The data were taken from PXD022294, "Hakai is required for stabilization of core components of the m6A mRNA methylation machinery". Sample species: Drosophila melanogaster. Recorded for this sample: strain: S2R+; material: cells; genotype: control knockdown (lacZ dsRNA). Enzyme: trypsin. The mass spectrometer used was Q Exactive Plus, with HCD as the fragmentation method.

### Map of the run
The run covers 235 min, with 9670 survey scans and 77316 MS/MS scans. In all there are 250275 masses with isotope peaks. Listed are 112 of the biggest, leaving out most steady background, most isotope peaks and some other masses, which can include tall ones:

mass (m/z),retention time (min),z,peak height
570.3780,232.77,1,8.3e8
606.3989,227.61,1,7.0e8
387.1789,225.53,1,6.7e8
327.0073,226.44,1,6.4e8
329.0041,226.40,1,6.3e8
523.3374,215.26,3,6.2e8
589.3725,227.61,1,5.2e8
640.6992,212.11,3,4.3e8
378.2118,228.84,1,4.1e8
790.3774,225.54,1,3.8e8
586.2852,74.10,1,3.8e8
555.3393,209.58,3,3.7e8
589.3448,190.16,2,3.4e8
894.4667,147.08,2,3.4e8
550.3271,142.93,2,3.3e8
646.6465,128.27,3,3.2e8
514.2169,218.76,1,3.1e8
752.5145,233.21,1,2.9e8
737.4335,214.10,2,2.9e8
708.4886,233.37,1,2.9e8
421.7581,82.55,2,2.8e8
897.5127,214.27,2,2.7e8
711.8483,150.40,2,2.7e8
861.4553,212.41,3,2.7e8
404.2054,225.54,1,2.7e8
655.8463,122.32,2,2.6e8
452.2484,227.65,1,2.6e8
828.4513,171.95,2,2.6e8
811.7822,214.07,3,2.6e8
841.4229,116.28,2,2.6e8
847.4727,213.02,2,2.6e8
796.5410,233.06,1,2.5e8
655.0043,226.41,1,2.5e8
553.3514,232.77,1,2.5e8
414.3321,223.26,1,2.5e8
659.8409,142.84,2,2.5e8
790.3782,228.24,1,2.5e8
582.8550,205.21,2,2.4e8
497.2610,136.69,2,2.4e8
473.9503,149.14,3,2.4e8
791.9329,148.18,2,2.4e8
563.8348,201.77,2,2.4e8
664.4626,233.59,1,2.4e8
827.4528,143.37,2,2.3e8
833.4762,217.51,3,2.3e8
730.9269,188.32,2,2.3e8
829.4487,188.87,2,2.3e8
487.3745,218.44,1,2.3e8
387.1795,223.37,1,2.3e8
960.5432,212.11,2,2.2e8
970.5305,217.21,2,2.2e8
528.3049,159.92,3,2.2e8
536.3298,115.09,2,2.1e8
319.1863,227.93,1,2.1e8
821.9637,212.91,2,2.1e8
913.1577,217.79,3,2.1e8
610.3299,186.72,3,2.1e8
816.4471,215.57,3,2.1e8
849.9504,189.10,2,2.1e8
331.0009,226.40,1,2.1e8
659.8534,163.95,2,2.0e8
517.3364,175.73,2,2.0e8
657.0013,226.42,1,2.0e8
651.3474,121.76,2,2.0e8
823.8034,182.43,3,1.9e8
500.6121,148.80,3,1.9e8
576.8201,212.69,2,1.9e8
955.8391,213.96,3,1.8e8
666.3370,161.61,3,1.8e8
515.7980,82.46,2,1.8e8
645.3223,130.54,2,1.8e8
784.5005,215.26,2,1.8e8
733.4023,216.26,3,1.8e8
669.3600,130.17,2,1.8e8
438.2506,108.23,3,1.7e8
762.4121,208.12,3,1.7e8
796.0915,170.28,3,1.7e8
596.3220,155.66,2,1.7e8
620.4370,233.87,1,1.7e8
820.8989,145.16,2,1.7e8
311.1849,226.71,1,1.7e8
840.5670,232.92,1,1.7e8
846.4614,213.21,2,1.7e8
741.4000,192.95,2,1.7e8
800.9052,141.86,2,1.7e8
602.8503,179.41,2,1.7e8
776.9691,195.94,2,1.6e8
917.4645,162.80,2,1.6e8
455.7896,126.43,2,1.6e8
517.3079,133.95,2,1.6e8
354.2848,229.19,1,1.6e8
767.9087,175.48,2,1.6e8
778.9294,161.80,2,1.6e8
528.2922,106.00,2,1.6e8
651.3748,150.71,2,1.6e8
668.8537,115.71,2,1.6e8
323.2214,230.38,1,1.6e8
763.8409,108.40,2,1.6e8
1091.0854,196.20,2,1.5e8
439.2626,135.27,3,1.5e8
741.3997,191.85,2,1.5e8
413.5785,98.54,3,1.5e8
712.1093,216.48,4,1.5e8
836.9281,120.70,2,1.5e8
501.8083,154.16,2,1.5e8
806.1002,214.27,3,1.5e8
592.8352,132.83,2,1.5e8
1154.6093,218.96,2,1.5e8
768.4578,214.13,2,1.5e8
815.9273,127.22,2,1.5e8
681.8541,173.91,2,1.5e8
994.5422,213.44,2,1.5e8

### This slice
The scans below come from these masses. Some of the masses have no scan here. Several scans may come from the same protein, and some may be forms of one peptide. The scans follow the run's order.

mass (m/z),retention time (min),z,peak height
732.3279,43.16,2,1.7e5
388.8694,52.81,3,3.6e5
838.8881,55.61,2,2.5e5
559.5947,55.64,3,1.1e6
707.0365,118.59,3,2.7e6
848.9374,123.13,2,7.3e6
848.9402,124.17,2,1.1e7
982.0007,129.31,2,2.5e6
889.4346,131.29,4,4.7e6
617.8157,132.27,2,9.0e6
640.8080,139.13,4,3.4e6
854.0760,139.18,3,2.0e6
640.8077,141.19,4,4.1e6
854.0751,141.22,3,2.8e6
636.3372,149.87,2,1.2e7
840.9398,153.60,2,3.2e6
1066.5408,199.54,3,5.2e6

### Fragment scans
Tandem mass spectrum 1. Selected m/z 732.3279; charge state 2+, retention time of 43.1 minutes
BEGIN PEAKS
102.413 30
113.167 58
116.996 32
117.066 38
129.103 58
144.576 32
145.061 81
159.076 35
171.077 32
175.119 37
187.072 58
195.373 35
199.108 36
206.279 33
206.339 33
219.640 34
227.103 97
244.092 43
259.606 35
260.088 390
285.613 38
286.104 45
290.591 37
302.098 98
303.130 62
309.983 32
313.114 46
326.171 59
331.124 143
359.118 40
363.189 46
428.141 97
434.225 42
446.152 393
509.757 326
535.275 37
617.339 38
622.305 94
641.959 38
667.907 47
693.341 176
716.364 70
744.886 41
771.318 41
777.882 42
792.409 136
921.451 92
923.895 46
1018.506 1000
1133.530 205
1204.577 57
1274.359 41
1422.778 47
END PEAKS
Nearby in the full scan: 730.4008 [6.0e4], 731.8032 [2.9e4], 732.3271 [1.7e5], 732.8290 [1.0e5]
Best hit: SGDADPEVASTASEK
Conf.: very strong, 99%
Source protein: Probable peptidoglycan muropeptide transporter SLC46 (SLC46, A1Z7R6)
Ion assignments:
  117.066 a2
  129.103 y1-H2O
  145.061 b2
  159.076 internal AS
  187.072 internal DA
  199.108 internal PE-CO
  227.103 internal PE
  244.092 internal GDA
  260.088 b3
  302.098 internal DAD
  303.130 a4
  313.114 b4-H2O
  326.171 internal PEV
  331.124 b4
  359.118 internal GDAD
  363.189 y3
  428.141 b5-H2O
  434.225 y4
  446.152 b5
  509.757 y10++
  535.275 y5
  622.305 y6
  693.341 y7
  771.318 b8
  792.409 y8
  921.451 y9
  1018.506 y10
  1133.530 y11
  1204.577 y12

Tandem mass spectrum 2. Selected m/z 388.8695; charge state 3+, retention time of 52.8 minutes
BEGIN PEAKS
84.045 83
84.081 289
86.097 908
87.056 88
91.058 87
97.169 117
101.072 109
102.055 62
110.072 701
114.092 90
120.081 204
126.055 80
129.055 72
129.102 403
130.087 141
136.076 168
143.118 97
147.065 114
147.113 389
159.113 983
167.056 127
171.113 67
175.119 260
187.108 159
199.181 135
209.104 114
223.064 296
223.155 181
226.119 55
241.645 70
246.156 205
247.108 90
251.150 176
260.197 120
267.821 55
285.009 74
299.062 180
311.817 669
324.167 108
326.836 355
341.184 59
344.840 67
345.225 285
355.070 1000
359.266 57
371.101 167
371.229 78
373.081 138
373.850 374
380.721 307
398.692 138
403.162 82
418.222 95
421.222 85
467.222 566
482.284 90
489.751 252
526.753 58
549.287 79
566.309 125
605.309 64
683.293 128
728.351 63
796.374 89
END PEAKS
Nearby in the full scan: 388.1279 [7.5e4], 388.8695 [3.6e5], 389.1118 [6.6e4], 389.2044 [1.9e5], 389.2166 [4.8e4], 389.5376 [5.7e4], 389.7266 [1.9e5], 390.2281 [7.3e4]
Best hit: no reliable match

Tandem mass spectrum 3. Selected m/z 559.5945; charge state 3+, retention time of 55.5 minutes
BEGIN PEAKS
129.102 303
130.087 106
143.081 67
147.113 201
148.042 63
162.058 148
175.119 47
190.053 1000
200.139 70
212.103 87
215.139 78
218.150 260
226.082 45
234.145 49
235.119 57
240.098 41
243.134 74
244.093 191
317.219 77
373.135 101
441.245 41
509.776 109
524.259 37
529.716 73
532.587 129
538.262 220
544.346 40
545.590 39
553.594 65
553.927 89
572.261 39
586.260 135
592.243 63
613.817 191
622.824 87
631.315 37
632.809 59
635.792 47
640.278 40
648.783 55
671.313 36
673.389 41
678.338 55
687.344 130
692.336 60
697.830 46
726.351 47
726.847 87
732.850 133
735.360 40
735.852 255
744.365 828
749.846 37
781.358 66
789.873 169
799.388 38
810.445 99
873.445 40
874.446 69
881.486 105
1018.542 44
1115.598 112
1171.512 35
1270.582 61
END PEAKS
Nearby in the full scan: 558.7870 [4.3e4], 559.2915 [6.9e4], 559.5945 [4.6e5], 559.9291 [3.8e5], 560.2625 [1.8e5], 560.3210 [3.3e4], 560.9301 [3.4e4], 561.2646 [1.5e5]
Best hit: (+42.01)-M(+15.99)NEEPHAHENLVAK
Conf.: very strong, 99%
Source protein: Probable peptidoglycan muropeptide transporter SLC46 (SLC46, A1Z7R6)
Ion assignments:
  129.102 y1-H2O
  130.087 y1-NH3
  147.113 y1
  162.058 a1
  190.053 b1
  200.139 y2-H2O
  218.150 y2
  226.082 internal NE-H2O
  235.119 internal PH
  240.098 b2-CH4SO
  244.093 internal NE
  317.219 y3
  373.135 internal NEE
  441.245 y8++
  509.776 y9++
  538.262 precursor-CH4SO+++
  544.346 y5
  553.594 precursor-H2O+++
  553.927 precursor-H2O+++ 13C
  572.261 internal PHAHE
  613.817 y11-H2O++
  622.824 y11++
  673.389 y6
  678.338 y12-H2O++
  687.344 y12++
  735.360 y13-H2O++
  735.852 y13-NH3++
  744.365 y13++
  810.445 y7
  881.486 y8
  1018.542 y9
  1115.598 y10

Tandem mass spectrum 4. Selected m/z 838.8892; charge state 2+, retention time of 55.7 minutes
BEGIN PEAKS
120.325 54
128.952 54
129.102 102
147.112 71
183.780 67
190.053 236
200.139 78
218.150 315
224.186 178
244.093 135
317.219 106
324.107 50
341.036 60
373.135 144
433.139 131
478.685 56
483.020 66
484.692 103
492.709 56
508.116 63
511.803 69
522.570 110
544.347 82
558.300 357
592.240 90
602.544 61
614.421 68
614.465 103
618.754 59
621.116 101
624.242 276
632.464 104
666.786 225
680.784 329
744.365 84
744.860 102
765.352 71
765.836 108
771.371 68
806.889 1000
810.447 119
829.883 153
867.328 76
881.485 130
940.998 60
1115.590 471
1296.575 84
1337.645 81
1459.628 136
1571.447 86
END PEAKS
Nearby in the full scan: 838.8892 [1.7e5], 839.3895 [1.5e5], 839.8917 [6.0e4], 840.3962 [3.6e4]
Same neutral mass as scan 3, at another charge and at about the same time. Recurring here: scan 3's y1, y2, y3, y5, y7, y8, y10 and y13++.
Best hit: (+42.01)-M(+15.99)NEEPHAHENLVAK
Conf.: very strong, 99%
Source protein: Probable peptidoglycan muropeptide transporter SLC46 (SLC46, A1Z7R6)
Ion assignments:
  129.102 y1-H2O
  147.112 y1
  190.053 b1
  200.139 y2-H2O
  218.150 y2
  244.093 internal NE
  317.219 y3
  373.135 internal NEE
  433.139 b3
  544.347 y5
  558.300 y10++
  624.242 b10++
  680.784 b11++
  744.365 y13++
  744.860 y13++ 13C
  765.836 b13++
  806.889 precursor-CH4SO++
  810.447 y7
  829.883 precursor-H2O++
  867.328 b7
  881.485 y8
  1115.590 y10
  1459.628 b12

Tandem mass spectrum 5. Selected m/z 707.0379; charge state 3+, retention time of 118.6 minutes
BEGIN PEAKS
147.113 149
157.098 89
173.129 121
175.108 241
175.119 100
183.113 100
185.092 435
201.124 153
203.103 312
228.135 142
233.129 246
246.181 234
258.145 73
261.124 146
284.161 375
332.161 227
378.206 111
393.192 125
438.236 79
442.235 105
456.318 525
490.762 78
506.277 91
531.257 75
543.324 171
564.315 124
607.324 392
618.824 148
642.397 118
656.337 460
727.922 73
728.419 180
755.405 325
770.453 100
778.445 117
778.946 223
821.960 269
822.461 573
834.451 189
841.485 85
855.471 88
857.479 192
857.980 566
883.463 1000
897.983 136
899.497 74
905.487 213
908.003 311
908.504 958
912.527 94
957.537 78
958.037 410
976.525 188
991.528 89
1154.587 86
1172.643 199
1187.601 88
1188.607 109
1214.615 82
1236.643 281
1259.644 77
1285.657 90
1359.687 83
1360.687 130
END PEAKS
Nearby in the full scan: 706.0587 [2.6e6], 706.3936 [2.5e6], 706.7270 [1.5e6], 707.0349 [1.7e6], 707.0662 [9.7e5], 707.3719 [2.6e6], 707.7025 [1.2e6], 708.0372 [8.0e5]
Best hit: RIEEQVQPYAAQVTLAM(+15.99)R
Conf.: very strong, 99%
Source protein: Probable peptidoglycan muropeptide transporter SLC46 (SLC46, A1Z7R6)
Ion assignments:
  175.119 y1
  332.161 internal PYA
  378.206 b6++
  393.192 y3
  442.235 b7++
  490.762 b8++
  506.277 y4
  531.257 internal PYAAQ
  543.324 y5-CH4SO
  607.324 y5
  618.824 y11++
  642.397 y6-CH4SO
  656.337 b5
  755.405 b6
  770.453 y7-CH4SO
  834.451 y7
  841.485 y8-CH4SO
  855.471 a7
  883.463 b7
  905.487 y8
  912.527 y9-CH4SO
  976.525 y9
  1172.643 y11-CH4SO
  1214.615 b10
  1236.643 y11
  1285.657 b11

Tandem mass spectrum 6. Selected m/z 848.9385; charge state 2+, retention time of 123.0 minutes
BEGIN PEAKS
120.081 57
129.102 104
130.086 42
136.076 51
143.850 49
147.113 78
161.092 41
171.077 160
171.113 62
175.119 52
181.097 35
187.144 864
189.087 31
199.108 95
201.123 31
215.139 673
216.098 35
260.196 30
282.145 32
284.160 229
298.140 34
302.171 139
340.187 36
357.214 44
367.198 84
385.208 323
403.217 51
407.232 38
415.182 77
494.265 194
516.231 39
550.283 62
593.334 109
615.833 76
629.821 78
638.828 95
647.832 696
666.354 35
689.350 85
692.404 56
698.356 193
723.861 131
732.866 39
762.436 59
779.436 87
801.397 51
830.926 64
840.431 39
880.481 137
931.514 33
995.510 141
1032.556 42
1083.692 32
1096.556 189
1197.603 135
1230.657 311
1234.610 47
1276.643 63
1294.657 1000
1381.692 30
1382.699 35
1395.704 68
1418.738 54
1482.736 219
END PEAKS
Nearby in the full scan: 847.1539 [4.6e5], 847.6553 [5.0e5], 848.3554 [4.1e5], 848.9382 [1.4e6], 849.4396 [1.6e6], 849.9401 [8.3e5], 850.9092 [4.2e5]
Best hit: TLSTPTTDTSVVSM(+15.99)LK
Conf.: very strong, 99%
Source protein: Probable peptidoglycan muropeptide transporter SLC46 (SLC46, A1Z7R6)
Ion assignments:
  129.102 y1-H2O
  130.086 y1-NH3
  147.113 y1
  161.092 internal ST-CO
  171.077 internal ST-H2O
  171.113 internal TP-CO
  181.097 internal TP-H2O
  187.144 a2
  189.087 internal ST
  199.108 internal TP
  201.123 internal LS
  215.139 b2
  260.196 y2
  284.160 b3-H2O
  302.171 b3
  385.208 b4-H2O
  403.217 b4
  407.232 y3
  415.182 internal PTTD
  494.265 y4
  516.231 internal PTTDT
  593.334 y5
  615.833 y12-CH4SO++
  638.828 y12-H2O++
  647.832 y12++
  666.354 y13-CH4SO++
  689.350 y13-H2O++
  692.404 y6
  698.356 y13++
  732.866 y14-H2O++
  779.436 y7
  840.431 precursor-NH3++
  880.481 y8
  931.514 y9-CH4SO
  995.510 y9
  1032.556 y10-CH4SO
  1096.556 y10
  1197.603 y11
  1230.657 y12-CH4SO
  1276.643 y12-H2O
  1294.657 y12
  1395.704 y13
  1418.738 y14-CH4SO
  1482.736 y14

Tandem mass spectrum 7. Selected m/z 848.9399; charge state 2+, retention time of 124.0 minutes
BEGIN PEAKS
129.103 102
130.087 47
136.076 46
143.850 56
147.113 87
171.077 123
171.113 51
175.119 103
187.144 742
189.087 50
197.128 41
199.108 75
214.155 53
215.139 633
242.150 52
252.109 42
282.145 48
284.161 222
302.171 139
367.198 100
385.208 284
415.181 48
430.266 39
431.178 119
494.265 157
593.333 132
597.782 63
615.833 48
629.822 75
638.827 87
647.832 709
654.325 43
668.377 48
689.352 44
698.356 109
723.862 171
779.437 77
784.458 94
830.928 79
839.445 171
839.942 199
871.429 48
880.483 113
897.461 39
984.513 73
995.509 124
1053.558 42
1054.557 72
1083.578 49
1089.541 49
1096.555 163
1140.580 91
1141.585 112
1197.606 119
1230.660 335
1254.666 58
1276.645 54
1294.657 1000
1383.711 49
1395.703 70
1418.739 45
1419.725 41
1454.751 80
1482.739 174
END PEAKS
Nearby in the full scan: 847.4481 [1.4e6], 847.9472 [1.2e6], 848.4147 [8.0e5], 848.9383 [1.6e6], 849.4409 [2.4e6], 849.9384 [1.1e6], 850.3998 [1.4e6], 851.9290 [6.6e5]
The same precursor as scan 6. Recurring here: scan 6's y9, y10, y11, y12, y12++, y13, y13++ and y14.
Best hit: TLSTPTTDTSVVSM(+15.99)LK
Conf.: very strong, 99%
Source protein: Probable peptidoglycan muropeptide transporter SLC46 (SLC46, A1Z7R6)
Ion assignments:
  129.103 y1-H2O
  130.087 y1-NH3
  147.113 y1
  171.077 internal ST-H2O
  171.113 internal TP-CO
  187.144 a2
  189.087 internal ST
  197.128 b2-H2O
  199.108 internal TP
  215.139 b2
  284.161 b3-H2O
  302.171 b3
  385.208 b4-H2O
  415.181 internal PTTD
  430.266 y4-CH4SO
  494.265 y4
  593.333 y5
  615.833 y12-CH4SO++
  638.827 y12-H2O++
  647.832 y12++
  689.352 y13-H2O++
  698.356 y13++
  779.437 y7
  880.483 y8
  995.509 y9
  1096.555 y10
  1197.606 y11
  1230.660 y12-CH4SO
  1276.645 y12-H2O
  1294.657 y12
  1395.703 y13
  1418.739 y14-CH4SO
  1482.739 y14

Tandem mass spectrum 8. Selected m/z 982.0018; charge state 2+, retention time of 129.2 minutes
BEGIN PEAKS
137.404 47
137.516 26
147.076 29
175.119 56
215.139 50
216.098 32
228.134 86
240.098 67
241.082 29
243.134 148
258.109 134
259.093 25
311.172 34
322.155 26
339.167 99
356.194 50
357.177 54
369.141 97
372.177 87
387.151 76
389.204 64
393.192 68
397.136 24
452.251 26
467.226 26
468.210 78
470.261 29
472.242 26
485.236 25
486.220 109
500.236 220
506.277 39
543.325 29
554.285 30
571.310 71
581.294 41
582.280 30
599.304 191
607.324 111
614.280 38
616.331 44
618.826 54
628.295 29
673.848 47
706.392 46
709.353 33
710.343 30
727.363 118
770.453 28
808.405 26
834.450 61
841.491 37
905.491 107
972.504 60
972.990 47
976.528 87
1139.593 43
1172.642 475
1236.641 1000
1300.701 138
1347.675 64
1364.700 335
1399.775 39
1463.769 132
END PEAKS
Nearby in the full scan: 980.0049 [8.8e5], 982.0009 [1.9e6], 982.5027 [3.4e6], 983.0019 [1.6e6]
Against scan 5, this peptide measures about 156.10 Da lighter. The peaks in common include that scan's y3, y4, y5, y7, y8, y9, y11 and y11++. Shifted by that mass: scan 5's b5 to 500.236 (b4 here), b6 to 599.304 (b5 here), b7 to 727.363 (b6 here).
Best hit: IEEQVQPYAAQVTLAM(+15.99)R
Conf.: very strong, 99%
Source protein: Probable peptidoglycan muropeptide transporter SLC46 (SLC46, A1Z7R6)
Ion assignments:
  175.119 y1
  215.139 a2
  228.134 internal QV
  240.098 internal EQ-H2O
  241.082 internal EE-H2O
  243.134 b2
  258.109 internal EQ
  259.093 internal EE
  322.155 y2
  339.167 internal EQV-H2O
  356.194 internal QVQ
  357.177 internal EQV
  369.141 internal EEQ-H2O
  372.177 b3
  387.151 internal EEQ
  393.192 y3
  472.242 a4
  485.236 internal EQVQ
  486.220 internal EEQV
  500.236 b4
  506.277 y4
  543.325 y5-CH4SO
  571.310 a5
  581.294 b5-H2O
  582.280 b5-NH3
  599.304 b5
  607.324 y5
  618.826 y11++
  673.848 y12-H2O++
  706.392 y6
  709.353 b6-H2O
  710.343 b6-NH3
  727.363 b6
  770.453 y7-CH4SO
  834.450 y7
  841.491 y8-CH4SO
  905.491 y8
  972.990 precursor-H2O++
  976.528 y9
  1139.593 y10
  1172.642 y11-CH4SO
  1236.641 y11
  1300.701 y12-CH4SO
  1347.675 y12-NH3
  1364.700 y12
  1399.775 y13-CH4SO
  1463.769 y13

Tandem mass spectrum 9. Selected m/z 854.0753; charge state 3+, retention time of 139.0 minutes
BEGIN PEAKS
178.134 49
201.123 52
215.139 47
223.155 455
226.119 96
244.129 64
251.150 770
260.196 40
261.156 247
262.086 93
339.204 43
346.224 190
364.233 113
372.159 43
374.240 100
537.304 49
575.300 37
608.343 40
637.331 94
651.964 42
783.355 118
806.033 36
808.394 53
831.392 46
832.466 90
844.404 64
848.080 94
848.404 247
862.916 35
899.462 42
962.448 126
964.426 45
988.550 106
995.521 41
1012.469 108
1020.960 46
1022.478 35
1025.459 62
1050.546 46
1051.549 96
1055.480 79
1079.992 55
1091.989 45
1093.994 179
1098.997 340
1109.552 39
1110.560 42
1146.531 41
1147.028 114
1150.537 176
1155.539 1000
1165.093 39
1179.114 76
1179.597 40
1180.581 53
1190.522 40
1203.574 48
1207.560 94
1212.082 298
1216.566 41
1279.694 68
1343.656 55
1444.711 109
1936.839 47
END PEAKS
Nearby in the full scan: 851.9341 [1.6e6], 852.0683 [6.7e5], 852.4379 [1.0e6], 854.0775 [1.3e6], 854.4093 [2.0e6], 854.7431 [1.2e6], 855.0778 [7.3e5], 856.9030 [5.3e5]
Best hit: HLLSADTKEEREEWC(+125.05)AYLNK
Conf.: very strong, 99%
Source protein: Anillin (scra, Q9V4P1)
Ion assignments:
  201.123 internal LS
  223.155 a2
  244.129 y2-NH3
  251.150 b2
  261.156 y2
  346.224 b3-H2O
  364.233 b3
  374.240 y3
  537.304 y4
  608.343 y5
  637.331 b6
  783.355 y11++
  808.394 y19+++
  848.080 precursor-H2O+++
  848.404 precursor-NH3+++
  862.916 b14++
  962.448 y14++
  995.521 b9
  1012.469 b16++
  1022.478 y7
  1055.480 y16++
  1093.994 b17++
  1098.997 y17++
  1146.531 y18-H2O++
  1147.028 y18-NH3++
  1150.537 b18++
  1155.539 y18++
  1203.574 y19-NH3++
  1207.560 b19++
  1212.082 y19++

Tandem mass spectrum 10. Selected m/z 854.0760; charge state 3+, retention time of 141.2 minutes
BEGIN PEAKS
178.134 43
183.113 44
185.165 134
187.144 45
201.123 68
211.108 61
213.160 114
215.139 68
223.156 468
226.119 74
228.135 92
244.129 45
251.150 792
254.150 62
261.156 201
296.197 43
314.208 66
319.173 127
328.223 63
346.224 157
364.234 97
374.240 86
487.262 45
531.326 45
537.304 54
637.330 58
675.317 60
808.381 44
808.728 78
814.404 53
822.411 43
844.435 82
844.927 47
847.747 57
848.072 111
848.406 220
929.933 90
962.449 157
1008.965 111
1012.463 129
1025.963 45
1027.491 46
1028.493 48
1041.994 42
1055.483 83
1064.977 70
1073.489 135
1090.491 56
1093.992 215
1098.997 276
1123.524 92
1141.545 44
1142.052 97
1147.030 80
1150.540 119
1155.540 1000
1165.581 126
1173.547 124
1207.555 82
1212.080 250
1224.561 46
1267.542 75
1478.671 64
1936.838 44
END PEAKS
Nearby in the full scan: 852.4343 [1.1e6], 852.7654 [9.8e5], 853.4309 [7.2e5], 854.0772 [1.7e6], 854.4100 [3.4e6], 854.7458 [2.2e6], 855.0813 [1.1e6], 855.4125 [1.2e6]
Same precursor as scan 9, but 2 min later. The peaks in common include that scan's y2, y3, y4, y14++, y16++, y17++, y18++ and y19++.
Best hit: HLLSADTKEEREEWC(+125.05)AYLNK
Conf.: strong, 90%
Source protein: Anillin (scra, Q9V4P1)
Ion assignments:
  183.113 internal LS-H2O
  201.123 internal LS
  223.156 a2
  228.135 internal LN
  244.129 y2-NH3
  251.150 b2
  261.156 y2
  296.197 internal LLS-H2O
  314.208 internal LLS
  319.173 b6++
  346.224 b3-H2O
  364.234 b3
  374.240 y3
  537.304 y4
  637.330 b6
  848.072 precursor-H2O+++
  848.406 precursor-NH3+++
  962.449 y14++
  1012.463 b16++
  1055.483 y16++
  1090.491 y17-NH3++
  1093.992 b17++
  1098.997 y17++
  1147.030 y18-NH3++
  1150.540 b18++
  1155.540 y18++
  1207.555 b19++
  1212.080 y19++

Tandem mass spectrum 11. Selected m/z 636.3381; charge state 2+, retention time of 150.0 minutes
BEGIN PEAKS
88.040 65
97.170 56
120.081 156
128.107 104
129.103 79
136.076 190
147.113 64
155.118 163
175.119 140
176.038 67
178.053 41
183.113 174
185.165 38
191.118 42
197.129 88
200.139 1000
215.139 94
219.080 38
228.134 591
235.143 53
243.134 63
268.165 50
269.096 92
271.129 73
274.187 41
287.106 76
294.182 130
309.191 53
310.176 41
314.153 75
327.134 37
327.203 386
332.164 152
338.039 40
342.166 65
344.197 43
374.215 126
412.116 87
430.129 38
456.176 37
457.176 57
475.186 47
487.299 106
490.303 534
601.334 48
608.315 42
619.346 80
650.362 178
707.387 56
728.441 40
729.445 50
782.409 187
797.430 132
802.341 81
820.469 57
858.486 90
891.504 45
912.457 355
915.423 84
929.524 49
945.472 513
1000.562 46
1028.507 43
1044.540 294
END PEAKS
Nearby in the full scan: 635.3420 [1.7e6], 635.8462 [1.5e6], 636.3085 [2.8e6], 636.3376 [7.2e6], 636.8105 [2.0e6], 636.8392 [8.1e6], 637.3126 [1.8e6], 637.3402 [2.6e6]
Best hit: NLVYYEPVFK
Conf.: very strong, 99%
Source protein: Probable peptidoglycan muropeptide transporter SLC46 (SLC46, A1Z7R6)
Ion assignments:
  120.081 immonium F
  129.103 y1-H2O
  136.076 immonium Y
  147.113 y1
  197.129 internal PV
  200.139 a2
  228.134 b2
  294.182 y2
  309.191 b3-H2O
  310.176 y5++
  327.134 internal YY
  327.203 b3
  344.197 internal PVF
  456.176 internal YYE
  490.303 y4
  601.334 y5-H2O
  619.346 y5
  782.409 y6
  945.472 y7
  1044.540 y8

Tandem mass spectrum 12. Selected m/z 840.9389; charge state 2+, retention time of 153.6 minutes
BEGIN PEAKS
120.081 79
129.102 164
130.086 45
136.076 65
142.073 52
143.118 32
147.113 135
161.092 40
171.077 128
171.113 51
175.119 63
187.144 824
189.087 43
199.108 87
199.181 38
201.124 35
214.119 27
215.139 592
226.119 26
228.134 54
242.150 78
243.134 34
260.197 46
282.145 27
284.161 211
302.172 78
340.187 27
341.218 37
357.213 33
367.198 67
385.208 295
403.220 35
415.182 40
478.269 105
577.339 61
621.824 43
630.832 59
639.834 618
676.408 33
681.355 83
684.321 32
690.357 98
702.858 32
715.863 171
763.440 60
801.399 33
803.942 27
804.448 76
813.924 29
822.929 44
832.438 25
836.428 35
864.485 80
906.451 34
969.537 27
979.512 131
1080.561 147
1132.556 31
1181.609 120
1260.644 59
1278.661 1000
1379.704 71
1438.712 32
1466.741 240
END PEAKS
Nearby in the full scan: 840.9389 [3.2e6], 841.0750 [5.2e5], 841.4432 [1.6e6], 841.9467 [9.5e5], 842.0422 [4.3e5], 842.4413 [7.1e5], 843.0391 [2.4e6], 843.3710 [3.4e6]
Compared with scan 6, the neutral mass is about 16.00 Da lighter. The peaks in common include that scan's b2, b3, b4, y1 and y2. Moved by the same mass: scan 6's y4 to 478.269, y5 to 577.339, y6 to 676.408, y7 to 763.440, y8 to 864.485.
Best hit: TLSTPTTDTSVVSMLK
Conf.: very strong, 99%
Source protein: Probable peptidoglycan muropeptide transporter SLC46 (SLC46, A1Z7R6)
Ion assignments:
  129.102 y1-H2O
  130.086 y1-NH3
  147.113 y1
  161.092 internal ST-CO
  171.077 internal ST-H2O
  171.113 internal TP-CO
  187.144 a2
  189.087 internal ST
  199.108 internal TP
  201.124 internal LS
  215.139 b2
  260.197 y2
  284.161 b3-H2O
  302.172 b3
  385.208 b4-H2O
  403.220 b4
  415.182 internal PTTD
  478.269 y4
  577.339 y5
  630.832 y12-H2O++
  639.834 y12++
  676.408 y6
  681.355 y13-H2O++
  690.357 y13++
  763.440 y7
  864.485 y8
  979.512 y9
  1080.561 y10
  1181.609 y11
  1260.644 y12-H2O
  1278.661 y12
  1379.704 y13
  1466.741 y14

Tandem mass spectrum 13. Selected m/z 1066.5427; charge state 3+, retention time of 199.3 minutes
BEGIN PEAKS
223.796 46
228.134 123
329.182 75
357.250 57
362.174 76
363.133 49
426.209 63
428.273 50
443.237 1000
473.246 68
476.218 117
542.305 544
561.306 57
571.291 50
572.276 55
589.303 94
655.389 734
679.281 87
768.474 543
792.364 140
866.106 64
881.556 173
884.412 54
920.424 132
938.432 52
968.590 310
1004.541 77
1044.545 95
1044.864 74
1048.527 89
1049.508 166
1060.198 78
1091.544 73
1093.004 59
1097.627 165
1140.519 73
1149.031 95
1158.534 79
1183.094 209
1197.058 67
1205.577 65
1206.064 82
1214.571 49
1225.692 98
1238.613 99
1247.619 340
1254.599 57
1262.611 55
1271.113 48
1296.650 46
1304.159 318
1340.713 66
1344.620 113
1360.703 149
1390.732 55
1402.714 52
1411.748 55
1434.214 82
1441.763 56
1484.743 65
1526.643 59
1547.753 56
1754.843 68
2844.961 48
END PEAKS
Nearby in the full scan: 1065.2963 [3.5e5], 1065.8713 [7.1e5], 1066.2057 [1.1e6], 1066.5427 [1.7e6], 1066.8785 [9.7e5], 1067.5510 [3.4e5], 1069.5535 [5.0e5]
Best hit: LNTM(+15.99)LLEC(+125.05)ERPALETDQESLIIVPNGR with an M+2 precursor
Conf.: very strong, 99%
Source protein: Anillin (scra, Q9V4P1)
Ion assignments:
  228.134 b2
  329.182 b3
  362.174 internal TM(+15.99)L
  363.133 internal NTM(+15.99)
  426.209 y4-NH3
  443.237 y4
  476.218 b4
  542.305 y5
  561.306 a5
  571.291 b5-H2O
  572.276 b5-NH3
  589.303 b5
  655.389 y6
  768.474 y7
  881.556 y8
  968.590 y9
  1004.541 y18++
  1044.545 precursor-CH4SO+++
  1060.198 precursor-NH3+++
  1097.627 y10
  1149.031 b19-H2O++
  1183.094 y20++
  1205.577 b20-H2O++
  1206.064 b20-NH3++
  1214.571 b20++
  1225.692 y11
  1238.613 y21-H2O++
  1247.619 y21++
  1262.611 b21-NH3++
  1271.113 b21++
  1304.159 y22++
  1340.713 y12
  1344.620 b10
  1360.703 y23++
  1434.214 y24++
  1441.763 y13
  1484.743 y25++
  1754.843 b14

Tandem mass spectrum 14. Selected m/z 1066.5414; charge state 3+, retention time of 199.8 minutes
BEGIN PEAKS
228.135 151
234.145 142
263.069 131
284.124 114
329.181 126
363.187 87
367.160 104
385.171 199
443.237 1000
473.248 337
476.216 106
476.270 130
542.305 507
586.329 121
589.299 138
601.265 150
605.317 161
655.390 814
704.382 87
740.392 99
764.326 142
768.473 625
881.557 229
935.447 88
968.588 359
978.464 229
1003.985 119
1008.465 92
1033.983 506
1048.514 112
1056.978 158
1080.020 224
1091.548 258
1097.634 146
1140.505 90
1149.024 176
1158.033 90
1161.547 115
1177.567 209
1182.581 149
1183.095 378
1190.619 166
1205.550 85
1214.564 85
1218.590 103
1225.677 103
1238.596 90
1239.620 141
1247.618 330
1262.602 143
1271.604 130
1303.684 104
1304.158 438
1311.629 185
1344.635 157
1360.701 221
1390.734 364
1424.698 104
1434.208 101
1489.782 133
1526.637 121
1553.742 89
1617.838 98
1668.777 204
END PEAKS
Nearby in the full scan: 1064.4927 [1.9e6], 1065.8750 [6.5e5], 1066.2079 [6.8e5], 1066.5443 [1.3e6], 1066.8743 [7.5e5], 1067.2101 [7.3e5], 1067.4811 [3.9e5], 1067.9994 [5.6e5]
Best hit: LNTM(+15.99)LLEC(+125.05)ERPALETDQESLIIVPNGR with an M+2 precursor
Conf.: very strong, 99%
Source protein: Anillin (scra, Q9V4P1)
Ion assignments:
  228.135 b2
  329.181 b3
  443.237 y4
  476.216 b4
  542.305 y5
  589.299 b5
  655.390 y6
  768.473 y7
  881.557 y8
  968.588 y9
  1097.634 y10
  1149.024 b19-H2O++
  1158.033 b19++
  1183.095 y20++
  1214.564 b20++
  1247.618 y21++
  1262.602 b21-NH3++
  1304.158 y22++
  1344.635 b10
  1360.701 y23++
  1434.208 y24++

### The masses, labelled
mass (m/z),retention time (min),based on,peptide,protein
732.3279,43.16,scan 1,SGDADPEVASTASEK,SLC46
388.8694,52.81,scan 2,unknown,-
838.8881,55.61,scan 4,(+42.01)-M(+15.99)NEEPHAHENLVAK,SLC46
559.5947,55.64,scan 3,(+42.01)-M(+15.99)NEEPHAHENLVAK,SLC46
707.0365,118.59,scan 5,RIEEQVQPYAAQVTLAM(+15.99)R,SLC46
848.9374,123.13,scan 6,TLSTPTTDTSVVSM(+15.99)LK,SLC46
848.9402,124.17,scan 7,TLSTPTTDTSVVSM(+15.99)LK,SLC46
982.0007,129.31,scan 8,IEEQVQPYAAQVTLAM(+15.99)R,SLC46
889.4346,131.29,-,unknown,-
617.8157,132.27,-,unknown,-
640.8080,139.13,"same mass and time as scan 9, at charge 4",HLLSADTKEEREEWC(+125.05)AYLNK,scra
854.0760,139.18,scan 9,HLLSADTKEEREEWC(+125.05)AYLNK,scra
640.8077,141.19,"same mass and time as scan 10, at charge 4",HLLSADTKEEREEWC(+125.05)AYLNK,scra
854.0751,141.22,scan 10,HLLSADTKEEREEWC(+125.05)AYLNK,scra
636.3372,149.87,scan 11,NLVYYEPVFK,SLC46
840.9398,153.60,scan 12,TLSTPTTDTSVVSMLK,SLC46
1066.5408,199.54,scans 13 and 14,LNTM(+15.99)LLEC(+125.05)ERPALETDQESLIIVPNGR with an M+2 precursor,scra

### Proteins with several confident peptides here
- Scans 1, 3, 4, 5, 6, 7, 8, 11 and 12: 6 peptides of Probable peptidoglycan muropeptide transporter SLC46 (SLC46, A1Z7R6). These scans cover residues 1-14, 18-32, 116-133, 289-304 and 510-519 of its 519 residues.
- Scans 9, 10, 13 and 14: 2 peptides of Anillin (scra, Q9V4P1). These scans cover residues 1176-1202 and 1208-1227 of its 1239 residues.